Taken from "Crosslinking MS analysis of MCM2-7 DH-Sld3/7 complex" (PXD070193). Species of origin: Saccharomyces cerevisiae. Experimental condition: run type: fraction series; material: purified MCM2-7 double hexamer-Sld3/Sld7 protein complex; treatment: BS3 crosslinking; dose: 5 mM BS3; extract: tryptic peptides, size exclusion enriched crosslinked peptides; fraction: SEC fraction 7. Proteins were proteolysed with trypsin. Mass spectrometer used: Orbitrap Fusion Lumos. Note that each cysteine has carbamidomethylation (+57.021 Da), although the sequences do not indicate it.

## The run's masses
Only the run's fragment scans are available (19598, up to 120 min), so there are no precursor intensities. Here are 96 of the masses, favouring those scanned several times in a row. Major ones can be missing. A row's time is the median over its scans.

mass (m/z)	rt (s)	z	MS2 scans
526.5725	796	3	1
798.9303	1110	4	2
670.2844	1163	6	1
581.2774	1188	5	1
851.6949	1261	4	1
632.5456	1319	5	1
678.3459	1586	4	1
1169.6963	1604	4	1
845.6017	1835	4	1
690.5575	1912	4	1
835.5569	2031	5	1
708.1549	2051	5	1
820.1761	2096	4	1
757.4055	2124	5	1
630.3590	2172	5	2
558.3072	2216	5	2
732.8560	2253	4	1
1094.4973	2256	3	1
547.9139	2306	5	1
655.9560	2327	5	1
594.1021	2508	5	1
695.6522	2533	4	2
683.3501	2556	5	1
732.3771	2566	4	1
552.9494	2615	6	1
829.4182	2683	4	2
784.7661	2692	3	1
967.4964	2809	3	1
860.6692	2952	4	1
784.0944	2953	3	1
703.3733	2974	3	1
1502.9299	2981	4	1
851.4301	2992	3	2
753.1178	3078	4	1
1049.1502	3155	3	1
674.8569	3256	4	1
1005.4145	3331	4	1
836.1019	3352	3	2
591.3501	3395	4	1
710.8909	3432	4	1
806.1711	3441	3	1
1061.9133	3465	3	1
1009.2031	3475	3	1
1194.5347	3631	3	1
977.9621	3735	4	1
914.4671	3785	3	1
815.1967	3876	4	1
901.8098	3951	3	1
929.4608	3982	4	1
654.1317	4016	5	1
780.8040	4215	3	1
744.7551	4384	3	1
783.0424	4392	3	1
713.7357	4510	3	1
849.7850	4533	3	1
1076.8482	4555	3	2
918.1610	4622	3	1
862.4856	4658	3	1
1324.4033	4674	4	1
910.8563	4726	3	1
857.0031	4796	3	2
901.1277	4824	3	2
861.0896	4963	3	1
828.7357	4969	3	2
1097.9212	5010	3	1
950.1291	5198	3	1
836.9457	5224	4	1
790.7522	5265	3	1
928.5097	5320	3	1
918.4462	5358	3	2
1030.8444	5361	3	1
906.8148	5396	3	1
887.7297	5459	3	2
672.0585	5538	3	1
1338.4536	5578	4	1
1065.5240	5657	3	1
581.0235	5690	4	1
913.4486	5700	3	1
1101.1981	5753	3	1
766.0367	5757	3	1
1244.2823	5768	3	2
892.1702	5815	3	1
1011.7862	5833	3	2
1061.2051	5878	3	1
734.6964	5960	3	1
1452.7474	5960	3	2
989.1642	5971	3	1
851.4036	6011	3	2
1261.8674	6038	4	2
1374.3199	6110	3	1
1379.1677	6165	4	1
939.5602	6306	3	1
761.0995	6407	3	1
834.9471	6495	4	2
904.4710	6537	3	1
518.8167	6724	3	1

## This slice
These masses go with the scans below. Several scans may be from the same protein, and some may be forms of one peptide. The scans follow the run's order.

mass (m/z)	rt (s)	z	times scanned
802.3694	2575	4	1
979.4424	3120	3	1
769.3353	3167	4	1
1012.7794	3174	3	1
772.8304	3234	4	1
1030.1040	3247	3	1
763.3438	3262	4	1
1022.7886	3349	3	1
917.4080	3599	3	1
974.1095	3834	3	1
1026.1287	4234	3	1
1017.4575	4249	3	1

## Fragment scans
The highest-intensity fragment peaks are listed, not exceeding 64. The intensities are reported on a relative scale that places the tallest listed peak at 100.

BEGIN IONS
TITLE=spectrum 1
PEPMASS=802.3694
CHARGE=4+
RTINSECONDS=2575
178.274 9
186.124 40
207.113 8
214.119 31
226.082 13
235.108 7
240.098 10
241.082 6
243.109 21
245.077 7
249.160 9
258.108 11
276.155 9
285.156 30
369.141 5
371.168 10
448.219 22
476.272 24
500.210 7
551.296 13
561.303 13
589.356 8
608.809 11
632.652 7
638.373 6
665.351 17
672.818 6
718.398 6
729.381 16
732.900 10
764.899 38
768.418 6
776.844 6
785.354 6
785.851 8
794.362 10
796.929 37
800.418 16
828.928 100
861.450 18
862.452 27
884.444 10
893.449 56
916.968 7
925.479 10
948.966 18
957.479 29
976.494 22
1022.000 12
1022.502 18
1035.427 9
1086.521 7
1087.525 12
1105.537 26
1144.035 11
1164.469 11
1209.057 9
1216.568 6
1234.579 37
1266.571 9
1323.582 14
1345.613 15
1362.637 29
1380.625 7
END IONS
Best match: NVAYIDDEDEEQEGAAQLDEM(ox)GLPVQRR (prob. 0.99)
Fragment matches:
186.124: a2
207.113: internal AY-CO
214.119: b2
235.108: internal AY
240.098: internal EQ-H2O
245.077: internal DE
258.108: internal EQ
285.156: b3
448.219: b4
551.296: y9^2+
561.303: b5
608.809: y10^2+
638.373: y5-NH3
665.351: y11^2+
729.381: y12^2+
732.900: y13-CH4SO^2+
764.899: y13^2+
768.418: y14-CH4SO^2+
796.929: y15-CH4SO^2+
800.418: y14^2+
828.928: y15^2+
861.450: y16-CH4SO^2+
884.444: y16-H2O^2+
893.449: y16^2+
925.479: y17-CH4SO^2+
948.966: y17-NH3^2+
957.479: y17^2+
1022.000: y18^2+
1022.502: y18^2+ isotope
1035.427: b9
1086.521: y19^2+
1144.035: y20^2+
1164.469: b10
1323.582: y23^2+

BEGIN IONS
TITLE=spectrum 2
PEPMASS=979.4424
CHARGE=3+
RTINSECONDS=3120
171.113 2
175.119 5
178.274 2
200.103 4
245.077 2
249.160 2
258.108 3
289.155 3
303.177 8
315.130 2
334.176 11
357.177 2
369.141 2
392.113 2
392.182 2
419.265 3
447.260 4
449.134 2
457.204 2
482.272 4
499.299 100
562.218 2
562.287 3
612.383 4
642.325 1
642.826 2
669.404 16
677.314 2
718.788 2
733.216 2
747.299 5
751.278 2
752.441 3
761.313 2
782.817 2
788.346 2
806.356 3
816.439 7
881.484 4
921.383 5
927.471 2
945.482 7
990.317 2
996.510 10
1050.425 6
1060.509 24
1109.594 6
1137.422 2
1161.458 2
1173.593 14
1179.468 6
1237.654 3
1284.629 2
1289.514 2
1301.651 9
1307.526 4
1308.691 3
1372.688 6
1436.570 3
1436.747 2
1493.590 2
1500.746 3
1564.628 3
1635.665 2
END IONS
Best match: VAYIDDEDEEQEGAAQLDEM(ox)GLPVQR (prob. 0.99)
Fragment matches:
171.113: b2
175.119: y1
200.103: internal AQ
245.077: internal DE
258.108: internal EQ
303.177: y2
315.130: internal QEG
334.176: b3
357.177: internal QLD
392.113: internal DEM(ox)
392.182: internal YID
419.265: a4
447.260: b4
449.134: internal DEM(ox)G
482.272: y4-NH3
499.299: y4
562.287: b5
612.383: y5
642.325: y11-H2O^2+
642.826: y11-H2O^2+ isotope
669.404: y6
677.314: b6
752.441: y7-CH4SO
788.346: b7-H2O
806.356: b7
816.439: y7
881.484: y8-CH4SO
921.383: b8
927.471: y8-H2O
945.482: y8
996.510: y9-CH4SO
1050.425: b9
1060.509: y9
1109.594: y10-CH4SO
1161.458: b10-H2O
1173.593: y10
1179.468: b10
1237.654: y11-CH4SO
1284.629: y11-NH3
1289.514: b11-H2O
1301.651: y11
1307.526: b11
1308.691: y12-CH4SO
1372.688: y12
1436.570: b12
1436.747: y14-CH4SO
1493.590: b13
1500.746: y14
1564.628: b14
1635.665: b15

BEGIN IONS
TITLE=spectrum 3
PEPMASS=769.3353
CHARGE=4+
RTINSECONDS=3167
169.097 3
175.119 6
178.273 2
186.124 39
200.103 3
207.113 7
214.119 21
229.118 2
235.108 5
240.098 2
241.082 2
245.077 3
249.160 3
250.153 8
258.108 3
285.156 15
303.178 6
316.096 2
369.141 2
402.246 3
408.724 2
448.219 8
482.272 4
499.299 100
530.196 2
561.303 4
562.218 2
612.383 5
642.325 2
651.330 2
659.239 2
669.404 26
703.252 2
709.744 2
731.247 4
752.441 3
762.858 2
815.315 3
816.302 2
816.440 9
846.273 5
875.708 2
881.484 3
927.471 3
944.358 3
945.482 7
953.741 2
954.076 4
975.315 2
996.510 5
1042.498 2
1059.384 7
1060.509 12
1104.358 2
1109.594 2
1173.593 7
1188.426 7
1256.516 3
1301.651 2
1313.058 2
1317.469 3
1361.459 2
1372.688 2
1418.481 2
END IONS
Relative to scan 1, the neutral mass is about 132.14 Da lighter. Recurring here: that scan's b2, b3, b4 and b5.
Best match: NVAYIDDEDEEQEGAAQLDEM(ox)GLPVQR with an aluminium ion in place of three protons (+23.958 Da) (unlocalised) (prob. 0.90)
Fragment matches:
175.119: y1
186.124: a2
200.103: internal AQ
207.113: internal AY-CO
214.119: b2
229.118: internal ID
235.108: internal AY
240.098: internal EQ-H2O
245.077: internal ED
250.153: y4^2+
258.108: internal EQ
285.156: b3
303.178: y2
402.246: y3
408.724: y7^2+
448.219: b4
482.272: y4-NH3
499.299: y4
561.303: b5
612.383: y5
642.325: y11-H2O^2+
651.330: y11^2+
669.404: y6
752.441: y7-CH4SO
815.315: b7
816.440: y7
881.484: y8-CH4SO
927.471: y8-H2O
944.358: b8
945.482: y8
996.510: y9-CH4SO
1042.498: y9-H2O
1059.384: b9
1060.509: y9
1109.594: y10-CH4SO
1173.593: y10
1188.426: b10
1301.651: y11
1317.469: b11
1372.688: y12

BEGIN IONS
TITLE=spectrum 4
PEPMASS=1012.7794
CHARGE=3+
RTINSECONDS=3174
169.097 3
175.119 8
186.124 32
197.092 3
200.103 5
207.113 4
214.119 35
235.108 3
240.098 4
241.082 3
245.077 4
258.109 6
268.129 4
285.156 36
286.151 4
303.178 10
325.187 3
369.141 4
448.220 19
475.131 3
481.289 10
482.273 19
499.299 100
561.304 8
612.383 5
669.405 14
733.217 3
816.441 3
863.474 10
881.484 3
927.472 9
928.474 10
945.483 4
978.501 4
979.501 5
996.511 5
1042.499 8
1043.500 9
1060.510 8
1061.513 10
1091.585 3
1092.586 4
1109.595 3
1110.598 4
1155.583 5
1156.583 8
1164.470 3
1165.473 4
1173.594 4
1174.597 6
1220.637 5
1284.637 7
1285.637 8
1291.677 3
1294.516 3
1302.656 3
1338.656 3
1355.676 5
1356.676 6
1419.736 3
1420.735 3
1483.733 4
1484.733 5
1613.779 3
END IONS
Best match: NVAYIDDEDEEQ(deam)EGAAQLDEMGLPVQR selected as M+1 (prob. 0.85)
Fragment matches:
175.119: y1
186.124: a2
197.092: b2-NH3
200.103: internal AQ
207.113: internal AY-CO
214.119: b2
235.108: internal AY
240.098: internal EGA-H2O
245.077: internal DE
258.109: internal EGA
268.129: b3-NH3
285.156: b3
286.151: y2-NH3
303.178: y2
325.187: internal PVQ
448.220: b4
475.131: internal DDED
481.289: y4-H2O
482.273: y4-NH3
499.299: y4
561.304: b5
612.383: y5
669.405: y6
1164.470: b10
1165.473: b10 isotope

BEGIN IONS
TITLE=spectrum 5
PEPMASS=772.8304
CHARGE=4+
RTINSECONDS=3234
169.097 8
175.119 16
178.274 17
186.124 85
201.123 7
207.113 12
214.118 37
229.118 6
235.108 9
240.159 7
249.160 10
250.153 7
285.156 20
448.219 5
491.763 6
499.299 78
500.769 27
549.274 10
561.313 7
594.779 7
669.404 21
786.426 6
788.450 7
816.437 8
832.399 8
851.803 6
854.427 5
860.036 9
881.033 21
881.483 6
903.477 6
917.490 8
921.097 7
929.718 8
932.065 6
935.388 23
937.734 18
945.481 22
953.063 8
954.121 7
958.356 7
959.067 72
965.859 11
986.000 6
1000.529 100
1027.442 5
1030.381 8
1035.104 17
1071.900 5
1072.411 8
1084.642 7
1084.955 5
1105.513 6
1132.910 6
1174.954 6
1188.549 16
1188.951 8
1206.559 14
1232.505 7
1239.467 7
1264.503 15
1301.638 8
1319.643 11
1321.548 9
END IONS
Best match: NVAYIDDEDEEQEGAAQLDEM(ox)GLPVQR and a calcium ion in place of two protons (+37.947 Da), position not fixed by the fragments (prob. 0.40)
Fragment matches:
175.119: y1
186.124: a2
214.118: b2
250.153: y4^2+
285.156: b3
448.219: b4
499.299: y4
669.404: y6
816.437: y7
881.483: y8-CH4SO
945.481: y8
1027.442: y18^2+
1084.955: y19^2+
1232.505: y22-CH4SO^2+
1264.503: y22^2+

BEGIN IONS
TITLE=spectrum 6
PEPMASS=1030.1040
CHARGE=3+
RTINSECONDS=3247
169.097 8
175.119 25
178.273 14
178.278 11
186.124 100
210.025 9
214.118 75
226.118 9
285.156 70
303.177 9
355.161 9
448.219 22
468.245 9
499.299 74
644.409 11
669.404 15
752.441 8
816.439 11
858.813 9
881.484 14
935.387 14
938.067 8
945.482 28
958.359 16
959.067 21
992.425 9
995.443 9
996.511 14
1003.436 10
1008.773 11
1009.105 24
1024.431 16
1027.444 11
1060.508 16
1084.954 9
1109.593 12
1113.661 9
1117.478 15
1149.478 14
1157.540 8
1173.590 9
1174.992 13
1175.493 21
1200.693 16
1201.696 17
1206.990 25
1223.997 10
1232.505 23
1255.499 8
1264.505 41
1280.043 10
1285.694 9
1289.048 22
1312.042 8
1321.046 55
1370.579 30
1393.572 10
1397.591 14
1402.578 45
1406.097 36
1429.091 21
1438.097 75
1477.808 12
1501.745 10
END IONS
Relative to scan 3, this peptide measures about 13.98 Da heavier. The peaks in common include scan 3's y1, y2, y4, y6, y7, y8, y9 and y10.
Best match: NVAYIDDEDEEQEGAAQLDEM(ox)GLPVQR plus a calcium ion in place of two protons (+37.947 Da), site not determined (prob. 0.90)
Fragment matches:
175.119: y1
186.124: a2
214.118: b2
285.156: b3
303.177: y2
448.219: b4
499.299: y4
669.404: y6
752.441: y7-CH4SO
816.439: y7
881.484: y8-CH4SO
935.387: y24^3+
945.482: y8
959.067: y25^3+
995.443: y18-CH4SO^2+
996.511: y9-CH4SO
1008.773: precursor-CH4SO^3+
1009.105: precursor-CH4SO^3+ isotope
1024.431: precursor-NH3^3+
1027.444: y18^2+
1060.508: y9
1084.954: y19^2+
1109.593: y10-CH4SO
1117.478: y20-CH4SO^2+
1149.478: y20^2+
1173.590: y10
1174.992: y21-CH4SO^2+
1175.493: y21-CH4SO^2+ isotope
1206.990: y21^2+
1232.505: y22-CH4SO^2+
1255.499: y22-H2O^2+
1264.505: y22^2+
1289.048: y23-CH4SO^2+
1312.042: y23-H2O^2+
1321.046: y23^2+
1370.579: y24-CH4SO^2+
1393.572: y24-H2O^2+
1402.578: y24^2+
1406.097: y25-CH4SO^2+
1429.091: y25-H2O^2+
1438.097: y25^2+

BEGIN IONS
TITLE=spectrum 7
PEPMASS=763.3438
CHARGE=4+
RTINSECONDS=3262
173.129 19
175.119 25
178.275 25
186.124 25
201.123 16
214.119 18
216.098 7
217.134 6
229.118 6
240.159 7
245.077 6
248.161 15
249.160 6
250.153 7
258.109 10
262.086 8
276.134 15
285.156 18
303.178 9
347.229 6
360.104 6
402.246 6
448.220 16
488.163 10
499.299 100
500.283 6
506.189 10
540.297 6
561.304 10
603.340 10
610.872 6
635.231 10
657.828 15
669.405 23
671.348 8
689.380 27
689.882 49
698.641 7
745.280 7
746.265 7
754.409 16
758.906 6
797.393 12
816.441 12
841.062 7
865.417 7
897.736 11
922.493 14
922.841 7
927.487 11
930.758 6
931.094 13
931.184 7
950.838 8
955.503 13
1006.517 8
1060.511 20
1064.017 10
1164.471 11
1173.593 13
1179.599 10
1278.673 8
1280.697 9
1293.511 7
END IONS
Against scan 3, the neutral mass is about 23.97 Da lighter. The peaks in common include scan 3's y2, y3, y4, y4^2+, y6, y7, y9 and y10. Moved by the same mass: that scan's b10 to 1164.471, b11 to 1293.511.
Best match: NVAYIDDEDEEQEGAAQLDEM(ox)GLPVQR (prob. 0.99)
Fragment matches:
175.119: y1
186.124: a2
214.119: b2
250.153: y4^2+
258.109: internal EGA
285.156: b3
303.178: y2
360.104: internal DDE
402.246: y3
448.220: b4
499.299: y4
561.304: b5
669.405: y6
816.441: y7
1060.511: y9
1164.471: b10
1173.593: y10
1293.511: b11

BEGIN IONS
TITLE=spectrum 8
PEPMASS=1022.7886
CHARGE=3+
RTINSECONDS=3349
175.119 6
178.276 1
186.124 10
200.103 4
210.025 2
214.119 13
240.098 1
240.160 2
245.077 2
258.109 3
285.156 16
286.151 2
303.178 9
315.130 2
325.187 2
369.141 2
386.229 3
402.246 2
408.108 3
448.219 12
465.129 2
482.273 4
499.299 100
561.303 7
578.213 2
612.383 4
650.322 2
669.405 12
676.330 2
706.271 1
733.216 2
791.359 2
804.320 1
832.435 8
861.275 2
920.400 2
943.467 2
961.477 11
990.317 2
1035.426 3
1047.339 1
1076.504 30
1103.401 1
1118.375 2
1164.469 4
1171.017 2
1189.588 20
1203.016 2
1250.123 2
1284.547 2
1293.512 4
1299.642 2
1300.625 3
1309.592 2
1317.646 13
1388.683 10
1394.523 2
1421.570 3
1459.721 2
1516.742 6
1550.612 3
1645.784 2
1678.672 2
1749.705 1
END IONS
Relative to scan 7, the neutral mass is about 16.00 Da heavier. The peaks in common include that scan's b5, b10, b11, y1, y2, y3, y4 and y6. Moved by the same mass: that scan's y7 to 832.435, y9 to 1076.504, y10 to 1189.588.
Best match: NVAYIDDEDEEQEGAAQLDEM(diox)GLPVQR (prob. 0.90)
Fragment matches:
175.119: y1
186.124: a2
200.103: internal AQ
214.119: b2
240.098: internal EQ-H2O
245.077: internal DE
258.109: internal EQ
285.156: b3
286.151: y2-NH3
303.178: y2
315.130: internal QEG
325.187: internal PVQ
402.246: y3
408.108: internal DEM(diox)
448.219: b4
465.129: internal DEM(diox)G
482.273: y4-NH3
499.299: y4
561.303: b5
612.383: y5
650.322: y11-H2O^2+
669.405: y6
676.330: b6
791.359: b7
832.435: y7
920.400: b8
943.467: y8-H2O
961.477: y8
1035.426: b9
1076.504: y9
1164.469: b10
1189.588: y10
1293.512: b11
1299.642: y11-H2O
1300.625: y11-NH3
1317.646: y11
1388.683: y12
1421.570: b12
1459.721: y13
1516.742: y14
1550.612: b13
1645.784: y15
1678.672: b15
1749.705: b16

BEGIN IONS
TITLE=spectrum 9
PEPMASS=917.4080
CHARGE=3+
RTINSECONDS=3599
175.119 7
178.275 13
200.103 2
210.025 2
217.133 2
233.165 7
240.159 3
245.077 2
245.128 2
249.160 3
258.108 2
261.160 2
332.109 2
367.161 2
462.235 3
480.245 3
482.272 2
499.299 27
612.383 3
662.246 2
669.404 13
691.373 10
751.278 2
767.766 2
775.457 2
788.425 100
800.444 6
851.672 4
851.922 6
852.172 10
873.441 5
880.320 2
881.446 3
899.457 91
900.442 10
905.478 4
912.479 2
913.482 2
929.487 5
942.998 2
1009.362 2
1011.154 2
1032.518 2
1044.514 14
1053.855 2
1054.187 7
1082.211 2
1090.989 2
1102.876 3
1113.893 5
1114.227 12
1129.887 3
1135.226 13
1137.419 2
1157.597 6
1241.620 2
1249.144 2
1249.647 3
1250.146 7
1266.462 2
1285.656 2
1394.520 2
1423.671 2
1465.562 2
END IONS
Relative to scan 2, the neutral mass is about 186.10 Da lighter. The peaks in common include scan 2's y1, y4, y5 and y6.
Best match: YIDDEDEEQEGAAQLDEMGLPVQR (prob. 0.99)
Fragment matches:
175.119: y1
200.103: internal GAA
249.160: a2
258.108: internal EGA
482.272: y4-NH3
499.299: y4
612.383: y5
669.404: y6
751.278: b6
800.444: y7
880.320: b7
929.487: y8
1009.362: b8
1044.514: y9
1137.419: b9
1157.597: y10
1266.462: b10
1285.656: y11
1394.520: b12
1465.562: b13

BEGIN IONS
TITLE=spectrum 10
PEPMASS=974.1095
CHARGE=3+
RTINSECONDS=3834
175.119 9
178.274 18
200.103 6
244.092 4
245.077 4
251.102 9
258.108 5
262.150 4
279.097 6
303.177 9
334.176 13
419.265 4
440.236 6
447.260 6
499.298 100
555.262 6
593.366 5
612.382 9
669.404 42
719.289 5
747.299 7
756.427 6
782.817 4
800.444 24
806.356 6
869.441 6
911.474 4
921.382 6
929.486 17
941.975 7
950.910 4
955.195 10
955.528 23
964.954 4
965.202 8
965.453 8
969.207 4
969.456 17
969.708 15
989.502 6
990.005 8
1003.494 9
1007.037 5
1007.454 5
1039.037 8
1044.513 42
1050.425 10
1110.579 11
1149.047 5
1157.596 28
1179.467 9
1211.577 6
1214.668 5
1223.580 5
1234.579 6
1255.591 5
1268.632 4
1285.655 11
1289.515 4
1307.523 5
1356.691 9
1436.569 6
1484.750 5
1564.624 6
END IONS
Relative to scan 2, the neutral mass is about 16.00 Da lighter. Shared peaks include that scan's b11, b12, b14, y1, y2, y4, y5 and y6. Shifted by that mass: scan 2's y7 to 800.444, y8 to 929.486, y9 to 1044.513, y10 to 1157.596, y11 to 1285.655.
Best match: VAYIDDEDEEQEGAAQLDEMGLPVQR (prob. 0.99)
Fragment matches:
175.119: y1
200.103: internal AQ
245.077: internal DE
258.108: internal EQ
303.177: y2
334.176: b3
419.265: a4
447.260: b4
499.298: y4
612.382: y5
669.404: y6
800.444: y7
806.356: b7
911.474: y8-H2O
921.382: b8
929.486: y8
1044.513: y9
1050.425: b9
1157.596: y10
1179.467: b10
1268.632: y11-NH3
1285.655: y11
1289.515: b11-H2O
1307.523: b11
1356.691: y12
1436.569: b12
1484.750: y14
1564.624: b14

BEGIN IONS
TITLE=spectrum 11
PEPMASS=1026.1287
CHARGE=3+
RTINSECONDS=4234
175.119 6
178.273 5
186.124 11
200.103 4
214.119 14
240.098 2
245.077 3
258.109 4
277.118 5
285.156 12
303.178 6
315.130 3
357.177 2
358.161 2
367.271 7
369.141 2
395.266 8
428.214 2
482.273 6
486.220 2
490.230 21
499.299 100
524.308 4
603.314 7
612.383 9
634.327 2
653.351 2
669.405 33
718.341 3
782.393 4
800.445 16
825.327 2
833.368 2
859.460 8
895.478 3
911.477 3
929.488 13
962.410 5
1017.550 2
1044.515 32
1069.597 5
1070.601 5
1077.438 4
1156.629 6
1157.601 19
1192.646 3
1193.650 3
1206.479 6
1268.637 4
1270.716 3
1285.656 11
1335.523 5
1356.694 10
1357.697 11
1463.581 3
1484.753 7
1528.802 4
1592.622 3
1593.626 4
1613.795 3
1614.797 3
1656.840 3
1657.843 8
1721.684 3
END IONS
Best match: unassigned

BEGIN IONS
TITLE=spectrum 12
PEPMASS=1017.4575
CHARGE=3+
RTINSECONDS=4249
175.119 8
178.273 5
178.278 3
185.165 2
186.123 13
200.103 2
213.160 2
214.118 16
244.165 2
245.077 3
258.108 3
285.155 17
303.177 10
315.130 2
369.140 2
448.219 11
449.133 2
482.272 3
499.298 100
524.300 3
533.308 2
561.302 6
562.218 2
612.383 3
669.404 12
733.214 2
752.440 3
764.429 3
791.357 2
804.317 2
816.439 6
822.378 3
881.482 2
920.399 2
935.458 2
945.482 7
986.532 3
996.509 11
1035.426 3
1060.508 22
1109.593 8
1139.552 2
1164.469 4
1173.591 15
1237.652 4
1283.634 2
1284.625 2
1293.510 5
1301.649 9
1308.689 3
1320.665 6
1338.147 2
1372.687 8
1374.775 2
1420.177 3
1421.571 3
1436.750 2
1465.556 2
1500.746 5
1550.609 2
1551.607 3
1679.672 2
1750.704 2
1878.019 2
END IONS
Same neutral mass as scan 7, in a different charge state, but 16 min later. Recurring here: scan 7's b11, y1, y2, y4, y6, y7, y9 and y10.
Best match: NVAYIDDEDEEQEGAAQLDEM(ox)GLPVQR (prob. 0.99)
Fragment matches:
175.119: y1
186.123: a2
200.103: internal AQ
214.118: b2
245.077: internal DE
258.108: internal EQ
285.155: b3
303.177: y2
315.130: internal QEG
448.219: b4
449.133: internal DEM(ox)G
482.272: y4-NH3
499.298: y4
533.308: a5
561.302: b5
612.383: y5
669.404: y6
752.440: y7-CH4SO
791.357: b7
816.439: y7
881.482: y8-CH4SO
920.399: b8
945.482: y8
996.509: y9-CH4SO
1035.426: b9
1060.508: y9
1109.593: y10-CH4SO
1164.469: b10
1173.591: y10
1237.652: y11-CH4SO
1283.634: y11-H2O
1284.625: y11-NH3
1293.510: b11
1301.649: y11
1308.689: y12-CH4SO
1372.687: y12
1421.571: b12
1436.750: y14-CH4SO
1500.746: y14
1550.609: b13
1551.607: b13 isotope

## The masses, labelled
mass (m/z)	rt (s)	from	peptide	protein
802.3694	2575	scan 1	NVAYIDDEDEEQEGAAQLDEM(ox)GLPVQRR	MCM2
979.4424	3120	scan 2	VAYIDDEDEEQEGAAQLDEM(ox)GLPVQR	MCM2
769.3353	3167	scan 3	NVAYIDDEDEEQEGAAQLDEM(ox)GLPVQR, carrying an aluminium ion in place of three protons (+23.958 Da) at an undetermined site	MCM2
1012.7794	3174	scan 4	NVAYIDDEDEEQ(deam)EGAAQLDEMGLPVQR selected as M+1	MCM2
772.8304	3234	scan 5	NVAYIDDEDEEQEGAAQLDEM(ox)GLPVQR + a calcium ion in place of two protons (+37.947 Da) (site open) (only a guess)	MCM2, if the peptide is right
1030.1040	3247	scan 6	NVAYIDDEDEEQEGAAQLDEM(ox)GLPVQR, carrying a calcium ion in place of two protons (+37.947 Da) at an undetermined site	MCM2
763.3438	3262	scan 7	NVAYIDDEDEEQEGAAQLDEM(ox)GLPVQR	MCM2
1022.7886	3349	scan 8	NVAYIDDEDEEQEGAAQLDEM(diox)GLPVQR	MCM2
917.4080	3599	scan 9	YIDDEDEEQEGAAQLDEMGLPVQR	MCM2
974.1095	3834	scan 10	VAYIDDEDEEQEGAAQLDEMGLPVQR	MCM2
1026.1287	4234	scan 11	not assigned	-
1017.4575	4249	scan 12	NVAYIDDEDEEQEGAAQLDEM(ox)GLPVQR	MCM2

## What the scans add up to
- Scans 1, 2, 3, 4, 6, 7, 8, 9, 10 and 12: 4 peptides of DNA replication licensing factor MCM2 (MCM2, P29469). These scans cover residues 125-152 of its 868 residues. Scan 5 may belong here too.